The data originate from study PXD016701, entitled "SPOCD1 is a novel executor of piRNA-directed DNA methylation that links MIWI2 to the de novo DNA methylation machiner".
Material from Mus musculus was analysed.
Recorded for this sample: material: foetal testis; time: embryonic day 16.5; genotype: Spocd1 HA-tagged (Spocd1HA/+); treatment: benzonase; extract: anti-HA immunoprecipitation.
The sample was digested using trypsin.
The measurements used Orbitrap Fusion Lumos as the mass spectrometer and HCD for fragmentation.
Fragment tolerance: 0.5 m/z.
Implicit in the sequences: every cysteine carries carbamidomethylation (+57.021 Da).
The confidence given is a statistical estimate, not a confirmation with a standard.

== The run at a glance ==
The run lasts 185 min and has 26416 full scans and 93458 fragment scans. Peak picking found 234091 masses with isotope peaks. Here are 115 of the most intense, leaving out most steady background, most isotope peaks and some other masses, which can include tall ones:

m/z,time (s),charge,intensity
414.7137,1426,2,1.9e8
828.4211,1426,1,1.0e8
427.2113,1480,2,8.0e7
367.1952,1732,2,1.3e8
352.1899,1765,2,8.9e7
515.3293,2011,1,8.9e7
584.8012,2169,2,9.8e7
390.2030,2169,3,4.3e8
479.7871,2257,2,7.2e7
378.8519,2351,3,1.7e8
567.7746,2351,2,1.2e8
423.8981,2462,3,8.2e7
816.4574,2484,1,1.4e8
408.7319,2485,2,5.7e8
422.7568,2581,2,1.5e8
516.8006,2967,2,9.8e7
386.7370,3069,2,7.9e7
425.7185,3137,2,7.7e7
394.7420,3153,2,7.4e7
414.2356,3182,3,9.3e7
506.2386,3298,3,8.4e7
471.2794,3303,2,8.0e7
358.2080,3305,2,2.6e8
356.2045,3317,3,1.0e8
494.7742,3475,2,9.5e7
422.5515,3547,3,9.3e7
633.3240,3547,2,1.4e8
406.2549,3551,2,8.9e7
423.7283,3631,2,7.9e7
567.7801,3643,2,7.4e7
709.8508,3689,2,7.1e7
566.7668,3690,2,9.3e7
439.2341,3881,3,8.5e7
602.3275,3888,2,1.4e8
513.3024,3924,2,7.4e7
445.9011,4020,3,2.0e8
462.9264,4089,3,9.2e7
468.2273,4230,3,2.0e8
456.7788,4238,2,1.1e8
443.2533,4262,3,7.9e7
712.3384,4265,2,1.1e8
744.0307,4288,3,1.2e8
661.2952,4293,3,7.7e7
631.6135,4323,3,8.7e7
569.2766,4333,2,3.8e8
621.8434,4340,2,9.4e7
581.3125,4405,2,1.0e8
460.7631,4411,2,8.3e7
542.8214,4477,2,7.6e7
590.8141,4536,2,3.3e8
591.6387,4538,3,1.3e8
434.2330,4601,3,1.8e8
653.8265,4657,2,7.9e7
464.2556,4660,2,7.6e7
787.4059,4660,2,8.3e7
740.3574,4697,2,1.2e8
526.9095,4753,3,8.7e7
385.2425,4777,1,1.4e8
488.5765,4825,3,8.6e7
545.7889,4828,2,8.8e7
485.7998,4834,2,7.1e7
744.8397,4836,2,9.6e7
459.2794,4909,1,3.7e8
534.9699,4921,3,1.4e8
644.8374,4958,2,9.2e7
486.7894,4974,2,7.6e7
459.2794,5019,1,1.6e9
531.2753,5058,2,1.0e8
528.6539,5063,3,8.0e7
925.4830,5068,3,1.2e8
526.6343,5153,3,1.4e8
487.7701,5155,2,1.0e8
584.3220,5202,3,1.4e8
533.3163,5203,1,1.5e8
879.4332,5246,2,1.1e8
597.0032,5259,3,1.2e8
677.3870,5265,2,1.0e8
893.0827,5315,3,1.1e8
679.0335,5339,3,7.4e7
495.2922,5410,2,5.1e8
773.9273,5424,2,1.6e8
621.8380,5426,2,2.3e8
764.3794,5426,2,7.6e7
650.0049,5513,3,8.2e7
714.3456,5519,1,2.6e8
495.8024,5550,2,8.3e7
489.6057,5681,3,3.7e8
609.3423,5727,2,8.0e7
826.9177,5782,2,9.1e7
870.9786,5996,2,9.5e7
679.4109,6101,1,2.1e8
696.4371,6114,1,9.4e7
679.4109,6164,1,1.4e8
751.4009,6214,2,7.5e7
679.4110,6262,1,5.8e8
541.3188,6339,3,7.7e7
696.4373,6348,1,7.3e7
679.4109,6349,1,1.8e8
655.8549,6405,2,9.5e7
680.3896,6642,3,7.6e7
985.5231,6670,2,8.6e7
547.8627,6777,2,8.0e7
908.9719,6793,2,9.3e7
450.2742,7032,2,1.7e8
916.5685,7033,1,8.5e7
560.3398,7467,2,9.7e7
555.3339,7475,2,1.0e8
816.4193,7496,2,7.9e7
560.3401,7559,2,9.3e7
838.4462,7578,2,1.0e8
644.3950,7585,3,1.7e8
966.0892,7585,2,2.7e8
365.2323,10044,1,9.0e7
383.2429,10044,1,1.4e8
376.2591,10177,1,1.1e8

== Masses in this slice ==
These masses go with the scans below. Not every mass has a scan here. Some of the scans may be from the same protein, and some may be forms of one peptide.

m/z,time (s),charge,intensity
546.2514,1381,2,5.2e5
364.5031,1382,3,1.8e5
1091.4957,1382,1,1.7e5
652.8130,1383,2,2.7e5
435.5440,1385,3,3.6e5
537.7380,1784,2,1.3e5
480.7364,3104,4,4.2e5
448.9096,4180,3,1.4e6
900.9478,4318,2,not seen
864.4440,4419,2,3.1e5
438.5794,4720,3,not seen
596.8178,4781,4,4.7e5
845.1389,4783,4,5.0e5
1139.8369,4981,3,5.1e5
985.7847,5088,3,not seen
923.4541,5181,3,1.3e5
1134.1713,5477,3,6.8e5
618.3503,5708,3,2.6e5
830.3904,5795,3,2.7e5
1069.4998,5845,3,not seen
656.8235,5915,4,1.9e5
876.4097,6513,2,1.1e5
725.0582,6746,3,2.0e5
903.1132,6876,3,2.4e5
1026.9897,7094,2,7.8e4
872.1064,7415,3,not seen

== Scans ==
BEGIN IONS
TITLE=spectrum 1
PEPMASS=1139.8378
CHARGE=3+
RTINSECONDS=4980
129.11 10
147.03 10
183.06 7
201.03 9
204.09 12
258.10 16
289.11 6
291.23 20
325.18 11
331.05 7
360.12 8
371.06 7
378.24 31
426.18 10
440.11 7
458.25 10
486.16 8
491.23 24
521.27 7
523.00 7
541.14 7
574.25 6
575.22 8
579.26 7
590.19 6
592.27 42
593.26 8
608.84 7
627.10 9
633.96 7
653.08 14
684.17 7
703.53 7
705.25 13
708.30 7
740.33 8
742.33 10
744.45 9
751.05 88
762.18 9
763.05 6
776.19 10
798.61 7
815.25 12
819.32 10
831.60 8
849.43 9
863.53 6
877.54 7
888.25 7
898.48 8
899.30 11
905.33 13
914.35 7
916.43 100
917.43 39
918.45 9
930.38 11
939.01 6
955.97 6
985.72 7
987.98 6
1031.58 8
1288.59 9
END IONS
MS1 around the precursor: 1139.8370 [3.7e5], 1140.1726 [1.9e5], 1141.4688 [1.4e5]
Best match: STSENKEEDM(ox)LSGTEADAGCGLSDPNLTLSSGK picked at isotope +1
Conf.: 0.99
Source protein: Leucine-rich repeat-containing protein 47 (Lrrc47, Q505F5)
Fragment assignments: 916.43 y9, 592.27 y6, 917.43 y9 iso1, 378.24 y4, 491.23 y5, 291.23 y3, 258.10 b3-H2O, 705.25 y7, 905.33 b8, 204.09 y2, 147.03 y1, 819.32 y8, 129.11 y1-H2O, 776.19 b7, 1288.59 y13, 593.26 y6 iso1, 1031.58 y10, 898.48 y9-H2O, 575.22 y6-NH3, 360.12 y4-H2O, 888.25 b8-NH3, 684.17 b12^2, 863.53 b16^2, 574.25 y6-H2O, 987.98 y20-H2O^2

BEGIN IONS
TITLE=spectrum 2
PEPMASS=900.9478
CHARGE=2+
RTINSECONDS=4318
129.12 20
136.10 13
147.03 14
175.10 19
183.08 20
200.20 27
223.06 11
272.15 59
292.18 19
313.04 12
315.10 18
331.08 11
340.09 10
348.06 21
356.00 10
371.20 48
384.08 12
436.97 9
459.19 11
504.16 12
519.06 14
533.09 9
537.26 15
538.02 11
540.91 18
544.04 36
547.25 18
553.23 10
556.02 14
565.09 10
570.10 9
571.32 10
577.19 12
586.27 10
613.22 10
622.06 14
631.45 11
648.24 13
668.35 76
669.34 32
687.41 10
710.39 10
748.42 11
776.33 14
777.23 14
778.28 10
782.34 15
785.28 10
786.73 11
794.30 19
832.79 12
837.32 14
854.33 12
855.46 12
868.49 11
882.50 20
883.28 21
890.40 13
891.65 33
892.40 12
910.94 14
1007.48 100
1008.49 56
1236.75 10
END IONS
Best match: AQDSYQTPQNPSIVPR
Conf.: 0.99
Source protein: Serine/threonine-protein kinase SMG1 (Smg1, Q8BKX6)
Fragment assignments: 1007.48 y9, 668.35 y6, 272.15 y2, 1008.49 y9 iso1, 371.20 y3, 891.65 parent-H2O^2, 669.34 y6 iso1, 200.20 b2, 183.08 b2-NH3, 175.10 y1, 794.30 b7, 547.25 b5-H2O, 315.10 b3, 537.26 a5, 782.34 y7, 776.33 b7-H2O, 136.10 imm Y, 384.08 b4-H2O, 565.09 b5, 1236.75 y11, 571.32 y5

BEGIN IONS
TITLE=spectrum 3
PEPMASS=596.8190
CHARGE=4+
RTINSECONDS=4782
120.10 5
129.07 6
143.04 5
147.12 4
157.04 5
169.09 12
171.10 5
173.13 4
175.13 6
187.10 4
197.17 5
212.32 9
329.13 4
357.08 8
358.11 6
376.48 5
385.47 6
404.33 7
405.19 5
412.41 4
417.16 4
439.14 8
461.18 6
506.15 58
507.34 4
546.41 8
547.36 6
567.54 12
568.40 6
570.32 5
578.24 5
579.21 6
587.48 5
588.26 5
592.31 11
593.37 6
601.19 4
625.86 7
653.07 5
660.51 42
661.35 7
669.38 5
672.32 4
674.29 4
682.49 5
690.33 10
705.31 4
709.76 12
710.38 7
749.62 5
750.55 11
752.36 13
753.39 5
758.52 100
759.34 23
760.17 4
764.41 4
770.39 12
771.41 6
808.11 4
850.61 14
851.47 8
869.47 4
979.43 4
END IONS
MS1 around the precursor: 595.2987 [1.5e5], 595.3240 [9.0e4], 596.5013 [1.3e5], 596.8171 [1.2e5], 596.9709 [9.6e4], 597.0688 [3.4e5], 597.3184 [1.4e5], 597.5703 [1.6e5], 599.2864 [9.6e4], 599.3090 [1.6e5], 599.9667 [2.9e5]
Best match: LKQEAVTVPVCEDQLKEIER
Conf.: 0.99
Source protein: Serine/threonine-protein kinase SMG1 (Smg1, Q8BKX6)
Fragment assignments: 758.52 y12^2, 506.15 y12^3, 660.51 y10^2, 752.36 b7-H2O, 770.39 b7, 709.76 y11^2, 592.31 parent-H2O^4, 546.41 y4, 771.41 b7 iso1, 175.13 y1, 669.38 b6, 570.32 b5, 869.47 b8, 808.11 y13^2, 674.29 y5, 417.16 y3

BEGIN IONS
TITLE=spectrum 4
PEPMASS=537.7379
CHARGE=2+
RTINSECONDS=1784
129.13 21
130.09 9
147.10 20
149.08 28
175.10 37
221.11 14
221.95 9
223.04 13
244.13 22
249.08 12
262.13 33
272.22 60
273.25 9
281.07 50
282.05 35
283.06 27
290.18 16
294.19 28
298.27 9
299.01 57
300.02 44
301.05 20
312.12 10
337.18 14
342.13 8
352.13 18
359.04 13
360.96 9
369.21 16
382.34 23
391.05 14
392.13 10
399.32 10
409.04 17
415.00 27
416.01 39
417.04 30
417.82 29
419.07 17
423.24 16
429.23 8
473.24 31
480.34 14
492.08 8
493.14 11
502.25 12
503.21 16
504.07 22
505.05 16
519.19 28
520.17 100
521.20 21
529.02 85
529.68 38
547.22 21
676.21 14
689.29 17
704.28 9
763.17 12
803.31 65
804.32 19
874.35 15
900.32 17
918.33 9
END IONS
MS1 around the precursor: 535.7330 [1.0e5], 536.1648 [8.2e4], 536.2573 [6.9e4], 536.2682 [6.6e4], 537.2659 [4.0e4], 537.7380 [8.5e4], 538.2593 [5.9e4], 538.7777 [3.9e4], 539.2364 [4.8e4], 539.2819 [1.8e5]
Best match: (pyro)-QEASEKEDR
Conf.: 0.99
Source protein: Leucine-rich repeat-containing protein 47 (Lrrc47, Q505F5)
Fragment assignments: 529.02 parent-H2O^2, 529.68 parent-NH3^2, 175.10 y1, 294.19 b3-H2O, 547.22 y4, 900.32 b8, 290.18 y2, 676.21 y5, 223.04 b2-H2O, 763.17 y6, 399.32 b4, 312.12 b3

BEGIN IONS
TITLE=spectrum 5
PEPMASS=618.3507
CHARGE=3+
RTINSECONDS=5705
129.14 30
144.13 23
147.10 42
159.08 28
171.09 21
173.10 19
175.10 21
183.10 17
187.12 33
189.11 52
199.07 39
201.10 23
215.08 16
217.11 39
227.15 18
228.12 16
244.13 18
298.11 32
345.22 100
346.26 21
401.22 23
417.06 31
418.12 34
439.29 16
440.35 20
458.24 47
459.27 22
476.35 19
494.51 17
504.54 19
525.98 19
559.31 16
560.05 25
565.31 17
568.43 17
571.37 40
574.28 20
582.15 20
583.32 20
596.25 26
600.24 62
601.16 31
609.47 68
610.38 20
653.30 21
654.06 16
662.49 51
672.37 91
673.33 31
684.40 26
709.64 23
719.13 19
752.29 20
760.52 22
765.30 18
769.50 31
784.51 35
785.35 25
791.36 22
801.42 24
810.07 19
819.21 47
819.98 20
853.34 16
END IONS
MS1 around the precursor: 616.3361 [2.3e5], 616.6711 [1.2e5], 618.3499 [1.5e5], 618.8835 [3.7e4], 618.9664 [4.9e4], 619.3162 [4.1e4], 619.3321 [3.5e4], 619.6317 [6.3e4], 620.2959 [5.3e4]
Best match: DTVTIHSVGGTITILPTK
Conf.: 0.99
Source protein: Serine/threonine-protein kinase SMG1 (Smg1, Q8BKX6)
Fragment assignments: 345.22 y3, 672.37 y6, 189.11 a2, 662.49 y13^2, 819.21 y16^2, 458.24 y4, 147.10 y1, 571.37 y5, 199.07 b2-H2O, 217.11 b2, 298.11 b3-H2O, 769.50 y15^2, 417.06 b4, 673.33 y6 iso1, 173.10 y3^2, 719.13 y14^2, 853.34 b8

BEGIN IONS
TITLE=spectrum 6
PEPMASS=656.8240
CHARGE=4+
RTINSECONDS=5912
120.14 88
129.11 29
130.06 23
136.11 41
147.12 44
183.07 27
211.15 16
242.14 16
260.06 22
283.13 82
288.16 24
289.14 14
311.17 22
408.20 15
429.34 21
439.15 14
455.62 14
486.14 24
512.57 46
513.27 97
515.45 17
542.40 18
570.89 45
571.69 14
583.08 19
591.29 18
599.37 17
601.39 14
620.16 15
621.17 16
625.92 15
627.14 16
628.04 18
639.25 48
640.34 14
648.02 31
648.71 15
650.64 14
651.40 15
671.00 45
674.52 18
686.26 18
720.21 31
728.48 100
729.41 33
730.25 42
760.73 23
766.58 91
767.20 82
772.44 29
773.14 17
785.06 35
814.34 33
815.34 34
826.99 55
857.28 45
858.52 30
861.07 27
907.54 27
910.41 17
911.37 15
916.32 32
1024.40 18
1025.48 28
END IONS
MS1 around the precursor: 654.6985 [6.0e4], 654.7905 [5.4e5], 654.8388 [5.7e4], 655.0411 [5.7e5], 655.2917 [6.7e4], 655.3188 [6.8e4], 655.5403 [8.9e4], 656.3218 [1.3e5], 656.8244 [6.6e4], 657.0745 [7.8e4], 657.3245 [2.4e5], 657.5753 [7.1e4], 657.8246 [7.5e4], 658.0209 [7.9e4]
Best match: KMSHSTIPYYYLDNVIQYNFK
Conf.: 0.80
Source protein: Vomeronasal 2, receptor 96 (Vmn2r96, E9PZU5), if the peptide is right
Fragment assignments: 513.27 y8^2, 570.89 y4 or b5, 857.28 b14^2, 147.12 y1 or y2^2, 785.06 b7, 1025.48 y8, 686.26 b11^2, 627.14 y10^2

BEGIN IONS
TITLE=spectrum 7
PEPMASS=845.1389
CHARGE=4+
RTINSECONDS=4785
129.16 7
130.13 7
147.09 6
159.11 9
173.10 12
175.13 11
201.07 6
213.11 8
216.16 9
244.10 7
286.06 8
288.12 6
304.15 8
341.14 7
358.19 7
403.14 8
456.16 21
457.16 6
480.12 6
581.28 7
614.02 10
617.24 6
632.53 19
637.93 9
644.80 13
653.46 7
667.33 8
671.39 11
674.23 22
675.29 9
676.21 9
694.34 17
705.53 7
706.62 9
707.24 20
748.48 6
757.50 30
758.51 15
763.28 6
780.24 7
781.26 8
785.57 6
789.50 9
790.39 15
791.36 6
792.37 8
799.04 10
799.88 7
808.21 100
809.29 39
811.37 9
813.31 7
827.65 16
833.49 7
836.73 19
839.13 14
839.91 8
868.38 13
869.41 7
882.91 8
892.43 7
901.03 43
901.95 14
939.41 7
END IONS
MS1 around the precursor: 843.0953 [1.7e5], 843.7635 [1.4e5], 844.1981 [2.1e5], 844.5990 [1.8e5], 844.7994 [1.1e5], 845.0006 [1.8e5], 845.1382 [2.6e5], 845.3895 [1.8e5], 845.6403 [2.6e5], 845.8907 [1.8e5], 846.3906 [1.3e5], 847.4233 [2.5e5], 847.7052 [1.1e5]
Best match: SLAAHTLNPDQDVSQWTTADNDEGHGSNQLR
Conf.: 0.99
Source protein: Serine/threonine-protein kinase SMG1 (Smg1, Q8BKX6)
Fragment assignments: 808.21 y15^2, 901.03 y16^2, 757.50 y14^2, 674.23 y6, 632.53 b12^2, 694.34 b7, 790.39 b8-H2O, 868.38 y8, 173.10 a2, 671.39 y12^2, 175.13 y1, 614.02 y11^2, 811.37 y7, 789.50 b15^2, 675.29 y6 iso1, 159.11 imm W, 244.10 a3, 581.28 b6, 869.41 y8 iso1, 617.24 y5, 201.07 b2, 480.12 b5, 288.12 y2

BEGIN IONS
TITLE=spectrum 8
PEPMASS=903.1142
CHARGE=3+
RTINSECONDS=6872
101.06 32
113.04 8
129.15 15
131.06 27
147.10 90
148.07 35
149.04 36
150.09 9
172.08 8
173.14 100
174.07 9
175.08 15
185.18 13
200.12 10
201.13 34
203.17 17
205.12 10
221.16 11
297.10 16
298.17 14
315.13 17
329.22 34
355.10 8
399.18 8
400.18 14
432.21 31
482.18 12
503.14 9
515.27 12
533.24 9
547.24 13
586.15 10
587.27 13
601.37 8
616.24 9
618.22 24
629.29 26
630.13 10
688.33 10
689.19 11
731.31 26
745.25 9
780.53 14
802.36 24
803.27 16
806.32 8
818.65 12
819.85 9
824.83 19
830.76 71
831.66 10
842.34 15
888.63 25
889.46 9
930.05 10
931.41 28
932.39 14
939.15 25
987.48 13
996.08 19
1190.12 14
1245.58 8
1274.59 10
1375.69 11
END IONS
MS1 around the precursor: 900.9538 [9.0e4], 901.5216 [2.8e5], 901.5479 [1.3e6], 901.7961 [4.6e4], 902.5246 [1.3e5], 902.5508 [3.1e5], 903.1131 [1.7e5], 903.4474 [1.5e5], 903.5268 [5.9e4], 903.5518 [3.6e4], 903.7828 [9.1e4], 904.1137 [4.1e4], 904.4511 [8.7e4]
Best match: SLQADTTNTDTALTTLEEALADKER
Conf.: 0.99
Source protein: ELKS/Rab6-interacting/CAST family member 1 (Erc1, Q99MI1)
Fragment assignments: 173.14 a2, 830.76 y15^2, 201.13 b2, 329.22 b3, 101.06 b2^2, 432.21 y3, 931.41 y8, 731.31 y6, 888.63 y16^2, 939.15 y17^2, 802.36 y7, 618.22 y5, 824.83 b16^2, 996.08 y18^2, 803.27 y7 iso1, 175.08 y1, 780.53 y14^2, 1190.12 y22^2, 400.18 b4, 547.24 y4, 515.27 b5, 1375.69 y12, 688.33 y12^2, 930.05 y17-H2O^2, 1274.59 y11, 745.25 y13^2, 616.24 b6

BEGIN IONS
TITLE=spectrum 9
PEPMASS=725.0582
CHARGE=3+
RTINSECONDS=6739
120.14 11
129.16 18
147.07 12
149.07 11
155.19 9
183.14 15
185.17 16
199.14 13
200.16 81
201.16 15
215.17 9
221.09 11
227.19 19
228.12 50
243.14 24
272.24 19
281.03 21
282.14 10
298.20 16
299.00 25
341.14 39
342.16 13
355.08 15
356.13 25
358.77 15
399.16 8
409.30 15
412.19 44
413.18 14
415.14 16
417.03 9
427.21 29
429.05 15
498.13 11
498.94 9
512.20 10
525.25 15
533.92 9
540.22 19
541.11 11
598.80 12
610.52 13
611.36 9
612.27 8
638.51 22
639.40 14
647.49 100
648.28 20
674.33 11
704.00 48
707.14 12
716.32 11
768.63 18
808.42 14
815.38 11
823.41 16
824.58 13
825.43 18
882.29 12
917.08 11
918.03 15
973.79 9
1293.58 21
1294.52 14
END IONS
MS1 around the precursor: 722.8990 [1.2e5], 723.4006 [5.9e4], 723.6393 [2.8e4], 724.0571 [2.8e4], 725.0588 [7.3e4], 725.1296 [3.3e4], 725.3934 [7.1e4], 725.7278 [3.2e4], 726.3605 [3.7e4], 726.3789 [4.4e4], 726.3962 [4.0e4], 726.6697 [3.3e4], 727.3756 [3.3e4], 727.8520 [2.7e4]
Best match: NILALIELPSANTVGEEHPR
Conf.: 0.99
Source protein: Serine/threonine-protein kinase SMG1 (Smg1, Q8BKX6)
Fragment assignments: 647.49 y12^2, 200.16 a2, 228.12 b2, 704.00 y13^2, 412.19 b4, 341.14 b3, 638.51 b6, 1293.58 y12, 272.24 y2, 768.63 y14^2, 823.41 y7, 525.25 b5, 409.30 y3, 1294.52 y12 iso1, 413.18 b4 iso1, 598.80 y11^2, 917.08 y17^2, 973.79 y18^2

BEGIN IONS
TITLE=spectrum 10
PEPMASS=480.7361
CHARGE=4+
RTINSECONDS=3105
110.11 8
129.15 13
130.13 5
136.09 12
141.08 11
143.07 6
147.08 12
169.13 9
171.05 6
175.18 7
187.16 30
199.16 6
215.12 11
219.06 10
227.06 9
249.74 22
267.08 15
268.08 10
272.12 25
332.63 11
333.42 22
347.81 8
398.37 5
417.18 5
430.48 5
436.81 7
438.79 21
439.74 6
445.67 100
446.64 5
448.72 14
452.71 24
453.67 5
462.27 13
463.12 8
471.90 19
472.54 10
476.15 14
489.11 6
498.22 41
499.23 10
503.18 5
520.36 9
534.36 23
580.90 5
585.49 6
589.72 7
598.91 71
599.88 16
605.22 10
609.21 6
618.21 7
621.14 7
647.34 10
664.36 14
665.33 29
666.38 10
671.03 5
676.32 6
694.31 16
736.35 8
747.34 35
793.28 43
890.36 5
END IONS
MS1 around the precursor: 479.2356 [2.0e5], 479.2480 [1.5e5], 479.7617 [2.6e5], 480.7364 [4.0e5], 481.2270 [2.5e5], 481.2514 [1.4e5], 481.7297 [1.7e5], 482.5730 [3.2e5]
Best match: not identified

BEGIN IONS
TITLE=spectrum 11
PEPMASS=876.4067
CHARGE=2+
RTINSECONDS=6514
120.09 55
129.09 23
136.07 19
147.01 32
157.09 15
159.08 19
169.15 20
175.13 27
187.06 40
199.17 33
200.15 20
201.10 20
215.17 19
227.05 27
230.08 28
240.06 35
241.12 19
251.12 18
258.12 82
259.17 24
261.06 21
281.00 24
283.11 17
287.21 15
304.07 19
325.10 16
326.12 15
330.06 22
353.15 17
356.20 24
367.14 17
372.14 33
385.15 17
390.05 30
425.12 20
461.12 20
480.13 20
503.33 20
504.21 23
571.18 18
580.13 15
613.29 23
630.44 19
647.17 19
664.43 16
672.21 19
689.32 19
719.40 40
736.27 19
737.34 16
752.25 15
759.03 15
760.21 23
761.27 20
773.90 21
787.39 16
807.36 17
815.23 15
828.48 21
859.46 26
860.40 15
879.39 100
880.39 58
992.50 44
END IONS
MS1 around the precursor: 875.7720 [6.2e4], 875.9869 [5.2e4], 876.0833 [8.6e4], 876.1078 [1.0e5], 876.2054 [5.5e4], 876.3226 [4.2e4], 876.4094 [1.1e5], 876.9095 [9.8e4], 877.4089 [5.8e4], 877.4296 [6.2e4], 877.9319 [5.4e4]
Best match: AWMEELICNTTVER
Conf.: 0.98
Source protein: Serine/threonine-protein kinase SMG1 (Smg1, Q8BKX6)
Fragment assignments: 879.39 y7, 258.12 b2, 880.39 y7 iso1, 992.50 y8, 719.40 y6, 240.06 b2-H2O, 230.08 a2, 175.13 y1, 504.21 y4, 760.21 b6, 647.17 b5, 304.07 y2, 159.08 imm W, 157.09 y1-H2O

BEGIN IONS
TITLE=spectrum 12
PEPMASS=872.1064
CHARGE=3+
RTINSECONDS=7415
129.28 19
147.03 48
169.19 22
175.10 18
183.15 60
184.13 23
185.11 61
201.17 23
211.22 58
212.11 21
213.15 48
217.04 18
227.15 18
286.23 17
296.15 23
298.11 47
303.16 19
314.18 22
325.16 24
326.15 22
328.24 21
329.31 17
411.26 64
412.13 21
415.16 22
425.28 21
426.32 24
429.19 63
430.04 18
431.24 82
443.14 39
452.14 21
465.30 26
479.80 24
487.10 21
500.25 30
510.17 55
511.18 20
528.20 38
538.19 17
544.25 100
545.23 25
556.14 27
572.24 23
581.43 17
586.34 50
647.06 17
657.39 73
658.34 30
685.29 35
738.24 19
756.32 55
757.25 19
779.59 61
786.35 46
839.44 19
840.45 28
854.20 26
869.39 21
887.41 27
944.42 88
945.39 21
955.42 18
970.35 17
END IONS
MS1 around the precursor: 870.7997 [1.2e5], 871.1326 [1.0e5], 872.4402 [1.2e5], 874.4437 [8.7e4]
Best match: LVDTVPTDELEALNCGTELLQQR
Conf.: 0.99
Source protein: RecQ-like DNA helicase BLM (Blm, O88700)
Fragment assignments: 544.25 y4, 944.42 y8, 431.24 y3, 657.39 y5, 429.19 b4, 185.11 a2, 756.32 b14^2, 213.15 b2, 786.35 y6, 528.20 b5, 658.34 y5 iso1, 887.41 y7, 545.23 y4 iso1, 328.24 b3, 869.39 y7-H2O, 945.39 y8 iso1, 303.16 y2, 175.10 y1, 430.04 b4 iso1, 970.35 b9 or b18-H2O^2

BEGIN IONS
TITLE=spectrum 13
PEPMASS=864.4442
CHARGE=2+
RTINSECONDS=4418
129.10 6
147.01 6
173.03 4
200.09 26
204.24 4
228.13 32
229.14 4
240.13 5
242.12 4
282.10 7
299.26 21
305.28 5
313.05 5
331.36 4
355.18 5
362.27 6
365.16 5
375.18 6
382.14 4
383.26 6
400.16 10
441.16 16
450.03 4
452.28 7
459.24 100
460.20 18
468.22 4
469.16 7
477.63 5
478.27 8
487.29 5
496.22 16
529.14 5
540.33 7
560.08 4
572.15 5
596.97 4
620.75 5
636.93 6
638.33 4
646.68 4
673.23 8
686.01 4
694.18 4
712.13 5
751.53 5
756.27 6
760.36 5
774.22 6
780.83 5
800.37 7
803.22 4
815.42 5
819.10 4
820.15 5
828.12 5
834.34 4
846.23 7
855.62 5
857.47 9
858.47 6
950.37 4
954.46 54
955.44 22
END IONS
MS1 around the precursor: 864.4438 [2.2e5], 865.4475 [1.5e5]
Best match: NLATSADTPPSTIPGTGK
Conf.: 0.99
Source protein: Serine/threonine-protein kinase SMG1 (Smg1, Q8BKX6)
Fragment assignments: 459.24 y5, 954.46 y10, 228.13 b2, 200.09 a2, 955.44 y10 iso1, 299.26 b3, 460.20 y5 iso1, 441.16 y5-H2O, 400.16 b4, 857.47 y9, 673.23 b7, 282.10 b3-NH3, 469.16 b5-H2O, 147.01 y1, 858.47 y9 iso1, 756.27 b8-H2O, 774.22 b8, 383.26 b4-NH3, 362.27 y4, 129.10 y1-H2O, 487.29 b5, 760.36 y8, 382.14 b4-H2O, 950.37 b10-H2O

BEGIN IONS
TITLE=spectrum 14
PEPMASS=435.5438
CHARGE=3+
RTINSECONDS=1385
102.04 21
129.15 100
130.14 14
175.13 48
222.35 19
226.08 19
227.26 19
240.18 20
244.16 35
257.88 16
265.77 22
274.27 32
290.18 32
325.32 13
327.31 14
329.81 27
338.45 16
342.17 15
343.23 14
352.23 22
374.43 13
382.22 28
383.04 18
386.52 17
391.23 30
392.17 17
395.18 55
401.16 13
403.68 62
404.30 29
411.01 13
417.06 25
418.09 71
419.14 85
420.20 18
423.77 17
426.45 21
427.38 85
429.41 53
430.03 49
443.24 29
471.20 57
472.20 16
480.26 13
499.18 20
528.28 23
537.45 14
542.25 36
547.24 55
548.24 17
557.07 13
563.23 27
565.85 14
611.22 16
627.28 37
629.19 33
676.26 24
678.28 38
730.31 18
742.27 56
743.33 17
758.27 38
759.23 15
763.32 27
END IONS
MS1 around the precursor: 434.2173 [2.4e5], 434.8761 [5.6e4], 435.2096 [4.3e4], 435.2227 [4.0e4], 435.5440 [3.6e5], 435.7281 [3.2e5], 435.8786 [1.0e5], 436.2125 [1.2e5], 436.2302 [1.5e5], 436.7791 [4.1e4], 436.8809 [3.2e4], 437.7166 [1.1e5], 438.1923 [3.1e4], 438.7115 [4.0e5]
Compared with scan 4, the neutral mass is about 230.15 Da heavier. Shared peaks include that scan's y1, y2, y4, y5 and y6. Moved by the same mass: that scan's b3 to 542.25 (b5 here), b4 to 629.19 (b6 here).
Best match: GRQEASEKEDR
Conf.: 0.99
Source protein: Leucine-rich repeat-containing protein 47 (Lrrc47, Q505F5)
Fragment assignments: 419.14 y3, 418.09 y7^2, 471.20 b4, 547.24 y4, 429.41 parent-H2O^3, 175.13 y1, 758.27 b7, 542.25 b5, 629.19 b6, 290.18 y2, 274.27 y4^2, 443.24 a4, 382.22 y6^2, 763.32 y6, 676.26 y5, 420.20 y3 iso1, 548.24 y4 iso1, 611.22 b6-H2O, 472.20 b4 iso1, 342.17 b3, 759.23 b7 iso1, 565.85 b10^2, 401.16 y3-H2O

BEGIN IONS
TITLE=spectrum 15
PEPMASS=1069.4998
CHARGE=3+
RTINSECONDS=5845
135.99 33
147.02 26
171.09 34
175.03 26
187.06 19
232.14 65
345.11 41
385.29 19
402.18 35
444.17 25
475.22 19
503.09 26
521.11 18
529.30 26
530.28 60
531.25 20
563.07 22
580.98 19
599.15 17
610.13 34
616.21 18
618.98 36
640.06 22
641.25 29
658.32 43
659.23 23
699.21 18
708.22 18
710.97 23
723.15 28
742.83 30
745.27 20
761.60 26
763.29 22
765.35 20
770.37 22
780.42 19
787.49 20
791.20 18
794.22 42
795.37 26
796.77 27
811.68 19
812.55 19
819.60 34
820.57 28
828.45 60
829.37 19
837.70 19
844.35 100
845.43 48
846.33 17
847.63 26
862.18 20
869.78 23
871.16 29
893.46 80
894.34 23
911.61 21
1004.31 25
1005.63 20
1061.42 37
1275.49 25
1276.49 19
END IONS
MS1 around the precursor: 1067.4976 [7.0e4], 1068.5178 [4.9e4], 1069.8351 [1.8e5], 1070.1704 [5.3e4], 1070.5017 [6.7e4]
Best match: VASGNDHLVM(ox)LTNDGDLYTLGCGEQGQLGR
Conf.: 0.99
Source protein: Regulator of chromosome condensation (Rcc1, Q8VE37)
Fragment assignments: 844.35 y8, 893.46 b9, 232.14 y2, 828.45 b16^2, 530.28 y5, 845.43 y8 iso1, 658.32 y6, 794.22 b8, 345.11 y3, 1061.42 y10, 171.09 b2, 135.99 imm Y, 742.83 b14^2, 641.25 y6-NH3, 795.37 b8 iso1, 175.03 y1, 1275.49 y12 or b24^2, 1004.31 y9, 894.34 b9 iso1, 659.23 y6 iso1, 770.37 y7-NH3, 531.25 y5 iso1, 787.49 y7

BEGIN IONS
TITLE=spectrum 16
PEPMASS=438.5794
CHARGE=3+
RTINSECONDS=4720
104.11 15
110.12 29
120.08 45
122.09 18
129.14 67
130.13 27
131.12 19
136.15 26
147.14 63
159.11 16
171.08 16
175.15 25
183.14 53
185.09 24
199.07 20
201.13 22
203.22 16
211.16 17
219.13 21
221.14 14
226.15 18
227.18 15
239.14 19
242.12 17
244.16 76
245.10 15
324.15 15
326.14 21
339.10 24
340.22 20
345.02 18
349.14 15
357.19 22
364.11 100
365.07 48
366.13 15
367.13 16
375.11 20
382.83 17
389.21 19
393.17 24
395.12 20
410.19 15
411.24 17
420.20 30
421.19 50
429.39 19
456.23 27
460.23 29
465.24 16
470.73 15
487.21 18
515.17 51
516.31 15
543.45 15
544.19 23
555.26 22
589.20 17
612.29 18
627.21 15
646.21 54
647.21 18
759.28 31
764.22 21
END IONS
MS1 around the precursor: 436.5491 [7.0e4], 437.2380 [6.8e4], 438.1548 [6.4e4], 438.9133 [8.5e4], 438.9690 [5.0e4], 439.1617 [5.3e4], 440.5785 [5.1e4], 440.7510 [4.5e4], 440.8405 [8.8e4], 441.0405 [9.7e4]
Best match: NRDEMLVVLPK
Conf.: 0.99
Source protein: Serine/threonine-protein kinase SMG1 (Smg1, Q8BKX6)
Fragment assignments: 244.16 y2, 129.14 y1-H2O, 147.14 y1, 646.21 b5, 515.17 b4, 759.28 b6, 456.23 y4, 136.15 b2^2, 357.19 y3, 555.26 y5, 647.21 b5 iso1, 487.21 a4, 226.15 y2-H2O, 465.24 y8^2, 104.11 imm M, 516.31 b4 iso1

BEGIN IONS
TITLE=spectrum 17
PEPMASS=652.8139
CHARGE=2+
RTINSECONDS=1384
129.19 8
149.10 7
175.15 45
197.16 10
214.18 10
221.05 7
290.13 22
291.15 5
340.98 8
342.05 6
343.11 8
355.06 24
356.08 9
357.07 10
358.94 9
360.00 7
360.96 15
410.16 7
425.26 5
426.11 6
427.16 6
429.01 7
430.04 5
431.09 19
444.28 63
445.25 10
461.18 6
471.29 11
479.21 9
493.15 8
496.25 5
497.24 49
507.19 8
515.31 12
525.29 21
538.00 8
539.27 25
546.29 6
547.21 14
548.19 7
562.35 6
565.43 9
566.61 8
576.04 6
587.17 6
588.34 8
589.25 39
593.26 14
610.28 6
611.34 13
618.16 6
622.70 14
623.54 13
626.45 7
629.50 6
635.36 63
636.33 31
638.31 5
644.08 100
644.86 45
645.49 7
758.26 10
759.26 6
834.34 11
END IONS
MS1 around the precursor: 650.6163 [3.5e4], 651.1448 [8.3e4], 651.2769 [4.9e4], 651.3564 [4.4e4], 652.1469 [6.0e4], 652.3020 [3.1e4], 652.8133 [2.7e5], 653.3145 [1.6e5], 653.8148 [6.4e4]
The same neutral mass as scan 14, in a different charge state and at about the same time. Shared peaks include scan 14's b4, b7, y1, y2 and y4.
Best match: GRQEASEKEDR
Conf.: 0.99
Source protein: Leucine-rich repeat-containing protein 47 (Lrrc47, Q505F5)
Fragment assignments: 644.08 parent-H2O^2, 175.15 y1, 290.13 y2, 525.29 b5-NH3, 547.21 y4, 611.34 b6-H2O, 471.29 b4, 834.34 y7, 214.18 b2, 758.26 b7, 197.16 b2-NH3, 546.29 y9^2, 759.26 b7 iso1

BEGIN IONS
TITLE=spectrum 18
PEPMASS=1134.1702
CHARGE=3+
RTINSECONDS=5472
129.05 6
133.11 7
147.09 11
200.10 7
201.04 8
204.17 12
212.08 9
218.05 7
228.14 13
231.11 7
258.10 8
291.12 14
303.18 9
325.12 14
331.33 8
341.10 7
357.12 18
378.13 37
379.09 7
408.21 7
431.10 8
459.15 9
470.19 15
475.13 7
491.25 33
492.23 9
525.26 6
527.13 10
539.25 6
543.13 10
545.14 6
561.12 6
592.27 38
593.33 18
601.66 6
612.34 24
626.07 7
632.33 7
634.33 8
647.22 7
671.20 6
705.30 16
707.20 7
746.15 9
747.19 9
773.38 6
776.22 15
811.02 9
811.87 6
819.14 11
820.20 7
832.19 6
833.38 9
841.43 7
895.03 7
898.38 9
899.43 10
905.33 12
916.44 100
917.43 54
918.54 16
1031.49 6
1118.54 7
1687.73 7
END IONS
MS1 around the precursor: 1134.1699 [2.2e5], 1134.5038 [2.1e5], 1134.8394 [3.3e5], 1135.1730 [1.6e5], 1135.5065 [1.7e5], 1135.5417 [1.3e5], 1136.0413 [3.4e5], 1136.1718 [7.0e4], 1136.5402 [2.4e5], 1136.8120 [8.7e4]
Best match: STSENKEEDMLSGTEADAGCGLSDPNLTLSSGK
Conf.: 0.99
Source protein: Leucine-rich repeat-containing protein 47 (Lrrc47, Q505F5)
Fragment assignments: 916.44 y9, 917.43 y9 iso1, 592.27 y6, 378.13 y4, 491.25 y5, 593.33 y6 iso1, 705.30 y7, 776.22 b7, 291.12 y3, 204.17 y2, 905.33 b8, 147.09 y1, 899.43 y9-NH3, 492.23 y5 iso1, 898.38 y9-H2O, 258.10 b3-H2O, 379.09 y4 iso1, 647.22 b6, 1118.54 y11, 129.05 y1-H2O, 1031.49 y10

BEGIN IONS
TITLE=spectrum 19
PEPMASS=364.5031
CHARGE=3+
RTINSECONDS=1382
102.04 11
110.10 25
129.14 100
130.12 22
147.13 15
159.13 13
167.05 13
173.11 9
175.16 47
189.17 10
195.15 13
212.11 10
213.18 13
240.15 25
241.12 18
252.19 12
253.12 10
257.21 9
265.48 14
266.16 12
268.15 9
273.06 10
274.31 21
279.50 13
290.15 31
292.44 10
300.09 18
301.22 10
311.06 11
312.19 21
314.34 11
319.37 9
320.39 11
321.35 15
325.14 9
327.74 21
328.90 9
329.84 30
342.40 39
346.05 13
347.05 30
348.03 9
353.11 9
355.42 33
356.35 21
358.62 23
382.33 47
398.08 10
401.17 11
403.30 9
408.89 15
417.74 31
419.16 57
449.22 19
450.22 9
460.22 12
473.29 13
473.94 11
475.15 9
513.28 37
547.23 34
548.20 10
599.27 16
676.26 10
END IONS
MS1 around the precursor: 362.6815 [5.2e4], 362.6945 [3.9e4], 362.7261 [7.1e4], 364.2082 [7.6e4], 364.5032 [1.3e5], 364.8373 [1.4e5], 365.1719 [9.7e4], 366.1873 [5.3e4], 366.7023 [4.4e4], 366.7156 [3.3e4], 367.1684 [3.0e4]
Against scan 4, this peptide measures about 17.03 Da heavier. Shared peaks include that scan's y1, y2, y4 and y5.
Best match: QEASEKEDR
Conf.: 0.99
Source protein: Leucine-rich repeat-containing protein 47 (Lrrc47, Q505F5)
Fragment assignments: 419.16 y3, 382.33 y6^2, 175.16 y1, 547.23 y4, 417.74 y7^2, 290.15 y2, 274.31 y4^2, 676.26 y5, 548.20 y4 iso1

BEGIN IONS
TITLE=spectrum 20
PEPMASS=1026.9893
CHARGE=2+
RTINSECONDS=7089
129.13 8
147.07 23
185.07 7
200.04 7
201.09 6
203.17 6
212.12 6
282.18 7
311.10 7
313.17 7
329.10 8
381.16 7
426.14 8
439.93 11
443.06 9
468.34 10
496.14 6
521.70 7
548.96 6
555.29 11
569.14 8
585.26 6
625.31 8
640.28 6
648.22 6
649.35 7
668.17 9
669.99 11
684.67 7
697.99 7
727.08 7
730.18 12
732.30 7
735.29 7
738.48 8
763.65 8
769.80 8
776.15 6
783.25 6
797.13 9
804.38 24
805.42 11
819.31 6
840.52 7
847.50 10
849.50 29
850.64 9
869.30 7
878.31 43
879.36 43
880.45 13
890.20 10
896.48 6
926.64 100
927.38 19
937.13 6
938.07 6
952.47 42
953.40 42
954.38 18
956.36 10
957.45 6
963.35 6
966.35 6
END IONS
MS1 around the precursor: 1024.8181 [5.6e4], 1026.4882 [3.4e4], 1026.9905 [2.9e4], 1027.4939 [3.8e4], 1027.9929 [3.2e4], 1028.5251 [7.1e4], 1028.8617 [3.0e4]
Best match: SNPGPMGETLLCQLSSYAK
Conf.: 0.99
Source protein: KAT8 regulatory NSL complex subunit 2 (Kansl2, Q8BQR4)
Fragment assignments: 926.64 y17^2, 878.31 y16^2, 849.50 y15^2, 147.07 y1, 555.29 y5, 956.36 y8, 468.34 y4, 668.17 y6, 129.13 y1-H2O, 282.18 b3-NH3, 185.07 b2-NH3, 735.29 y13^2, 381.16 y3, 200.04 y2-H2O, 957.45 y8 iso1, 966.35 b10-H2O

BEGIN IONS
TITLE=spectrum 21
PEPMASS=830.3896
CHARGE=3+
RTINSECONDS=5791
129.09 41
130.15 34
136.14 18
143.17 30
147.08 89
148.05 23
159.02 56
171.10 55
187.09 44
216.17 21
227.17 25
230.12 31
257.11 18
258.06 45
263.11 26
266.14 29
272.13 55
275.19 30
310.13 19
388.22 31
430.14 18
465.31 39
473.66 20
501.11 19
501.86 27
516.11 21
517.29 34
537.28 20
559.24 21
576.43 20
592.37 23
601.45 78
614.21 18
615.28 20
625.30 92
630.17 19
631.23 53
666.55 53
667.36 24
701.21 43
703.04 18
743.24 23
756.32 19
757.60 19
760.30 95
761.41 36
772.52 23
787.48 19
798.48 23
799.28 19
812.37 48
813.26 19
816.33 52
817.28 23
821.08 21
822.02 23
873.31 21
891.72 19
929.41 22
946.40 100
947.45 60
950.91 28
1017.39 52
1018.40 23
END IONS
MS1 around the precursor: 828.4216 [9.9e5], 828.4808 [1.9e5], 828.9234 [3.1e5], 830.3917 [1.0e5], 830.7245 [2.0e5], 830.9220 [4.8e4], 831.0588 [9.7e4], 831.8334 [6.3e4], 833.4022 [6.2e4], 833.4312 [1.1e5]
Best match: GLTPPASYNADGEQAAWENELQK
Conf.: 0.99
Source protein: a variant or close relative of ELKS/Rab6-interacting/CAST family member 1 (Erc1, Q99MI1)
Fragment assignments: 946.40 y7, 760.30 y6, 147.08 y1, 947.45 y7 iso1, 159.02 imm W, 171.10 b2, 272.13 b3, 631.23 y5, 1017.39 y8, 701.21 b14^2, 129.09 y1-H2O, 761.41 y6 iso1, 517.29 y4, 388.22 y3, 275.19 y2, 143.17 a2, 1018.40 y8 iso1, 772.52 b16^2, 929.41 y7-NH3, 473.66 y7^2, 537.28 b6, 787.48 b8, 136.14 imm Y, 257.11 y2-H2O

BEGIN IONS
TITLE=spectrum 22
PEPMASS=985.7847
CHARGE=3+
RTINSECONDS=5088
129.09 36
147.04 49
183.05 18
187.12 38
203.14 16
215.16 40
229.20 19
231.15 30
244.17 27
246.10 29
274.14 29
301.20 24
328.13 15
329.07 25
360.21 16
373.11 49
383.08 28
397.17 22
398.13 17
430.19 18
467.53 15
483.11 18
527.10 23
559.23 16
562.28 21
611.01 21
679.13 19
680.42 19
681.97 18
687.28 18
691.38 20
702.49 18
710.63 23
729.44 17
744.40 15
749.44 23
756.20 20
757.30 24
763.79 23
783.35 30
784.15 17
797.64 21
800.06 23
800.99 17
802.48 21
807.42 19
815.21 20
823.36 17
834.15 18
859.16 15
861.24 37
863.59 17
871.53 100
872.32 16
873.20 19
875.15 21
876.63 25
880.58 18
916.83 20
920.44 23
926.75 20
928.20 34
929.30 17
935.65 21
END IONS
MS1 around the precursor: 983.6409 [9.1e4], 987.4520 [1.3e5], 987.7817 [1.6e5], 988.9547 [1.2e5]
Best match: DVICIDNDSASEELTEKDTQESQSLK picked at isotope +1
Conf.: 0.90
Source protein: RecQ-like DNA helicase BLM (Blm, O88700)
Fragment assignments: 147.04 y1, 215.16 b2, 187.12 a2, 129.09 y1-H2O, 920.44 y8, 562.28 y5, 926.75 y16^2, 691.38 y6, 328.13 b3

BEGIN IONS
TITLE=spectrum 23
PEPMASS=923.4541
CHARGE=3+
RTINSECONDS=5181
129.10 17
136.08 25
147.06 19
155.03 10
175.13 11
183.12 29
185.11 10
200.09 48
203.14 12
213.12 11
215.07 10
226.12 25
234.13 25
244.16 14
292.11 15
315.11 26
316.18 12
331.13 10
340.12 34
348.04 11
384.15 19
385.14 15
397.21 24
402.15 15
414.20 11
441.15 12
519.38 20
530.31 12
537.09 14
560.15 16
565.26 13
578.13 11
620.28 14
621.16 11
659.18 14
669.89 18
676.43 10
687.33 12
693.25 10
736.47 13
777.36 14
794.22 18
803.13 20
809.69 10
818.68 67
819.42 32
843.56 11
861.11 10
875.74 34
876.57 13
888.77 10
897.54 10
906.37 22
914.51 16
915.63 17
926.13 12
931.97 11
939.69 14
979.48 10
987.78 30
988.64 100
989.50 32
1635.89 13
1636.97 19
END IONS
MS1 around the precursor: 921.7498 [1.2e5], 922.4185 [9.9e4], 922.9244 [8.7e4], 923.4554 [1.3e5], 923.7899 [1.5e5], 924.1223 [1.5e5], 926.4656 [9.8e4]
Relative to scan 2, this peptide measures about 967.46 Da heavier. The peaks in common include that scan's b2, b3, b5 and b7. Moved by the same mass: that scan's y6 to 1635.89 (y14 here).
Best match: AQDSYQTPQNPSIVPRPSELYYSK
Conf.: 0.99
Source protein: Serine/threonine-protein kinase SMG1 (Smg1, Q8BKX6)
Fragment assignments: 818.68 y14^2, 200.09 b2, 875.74 y15^2, 987.78 y17^2, 183.12 b2-NH3, 315.11 b3, 234.13 y2, 136.08 imm Y, 397.21 y3, 147.06 y1, 384.15 b4-H2O, 669.89 y11^2, 794.22 b7, 129.10 y1-H2O, 560.15 y4, 402.15 b4, 939.69 y16^2, 659.18 b12^2 or y17^3, 777.36 b7-NH3, 620.28 y10^2, 565.26 b5, 1635.89 y14, 693.25 b6

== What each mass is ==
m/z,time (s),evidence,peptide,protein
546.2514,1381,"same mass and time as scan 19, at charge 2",QEASEKEDR,Lrrc47
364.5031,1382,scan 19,QEASEKEDR,Lrrc47
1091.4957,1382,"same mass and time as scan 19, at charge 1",QEASEKEDR,Lrrc47
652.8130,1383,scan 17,GRQEASEKEDR,Lrrc47
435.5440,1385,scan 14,GRQEASEKEDR,Lrrc47
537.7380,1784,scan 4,(pyro)-QEASEKEDR,Lrrc47
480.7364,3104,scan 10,unlabelled,-
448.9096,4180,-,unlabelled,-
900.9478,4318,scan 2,AQDSYQTPQNPSIVPR,Smg1
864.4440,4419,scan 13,NLATSADTPPSTIPGTGK,Smg1
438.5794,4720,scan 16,NRDEMLVVLPK,Smg1
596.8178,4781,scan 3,LKQEAVTVPVCEDQLKEIER,Smg1
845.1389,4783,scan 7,SLAAHTLNPDQDVSQWTTADNDEGHGSNQLR,Smg1
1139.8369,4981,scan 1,STSENKEEDM(ox)LSGTEADAGCGLSDPNLTLSSGK picked at isotope +1,Lrrc47
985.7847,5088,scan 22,DVICIDNDSASEELTEKDTQESQSLK picked at isotope +1,Blm
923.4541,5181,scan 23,AQDSYQTPQNPSIVPRPSELYYSK,Smg1
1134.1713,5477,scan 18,STSENKEEDMLSGTEADAGCGLSDPNLTLSSGK,Lrrc47
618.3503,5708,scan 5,DTVTIHSVGGTITILPTK,Smg1
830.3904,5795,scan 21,GLTPPASYNADGEQAAWENELQK,a variant or close relative of Erc1
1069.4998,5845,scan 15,VASGNDHLVM(ox)LTNDGDLYTLGCGEQGQLGR,Rcc1
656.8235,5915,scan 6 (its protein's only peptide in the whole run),KMSHSTIPYYYLDNVIQYNFK (uncertain),"Vmn2r96, if the peptide is right (rests on one peptide)"
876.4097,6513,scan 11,AWMEELICNTTVER,Smg1
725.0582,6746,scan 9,NILALIELPSANTVGEEHPR,Smg1
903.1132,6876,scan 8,SLQADTTNTDTALTTLEEALADKER,Erc1
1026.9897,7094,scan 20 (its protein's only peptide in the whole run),SNPGPMGETLLCQLSSYAK,Kansl2 (rests on one peptide)
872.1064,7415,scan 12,LVDTVPTDELEALNCGTELLQQR,Blm

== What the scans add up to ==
- Scans 1, 4, 14, 17, 18 and 19: 3 peptides of Leucine-rich repeat-containing protein 47 (Lrrc47, Q505F5). These scans cover residues 271-281 and 508-540 of its 581 residues.
- Scans 2, 3, 5, 7, 9, 11, 13, 16 and 23: 9 peptides of Serine/threonine-protein kinase SMG1 (Smg1, Q8BKX6). These scans cover residues 947-977, 1562-1581, 2115-2132, 2231-2254, 2475-2485, 2664-2677, 2726-2745 and 3563-3580 of its 3658 residues.
- Scans 8 and 21: 2 peptides of ELKS/Rab6-interacting/CAST family member 1 (Erc1, Q99MI1) or of its close relatives.
- Scans 12 and 22: 2 peptides of RecQ-like DNA helicase BLM (Blm, O88700). These scans cover residues 239-264 and 387-409 of its 1416 residues.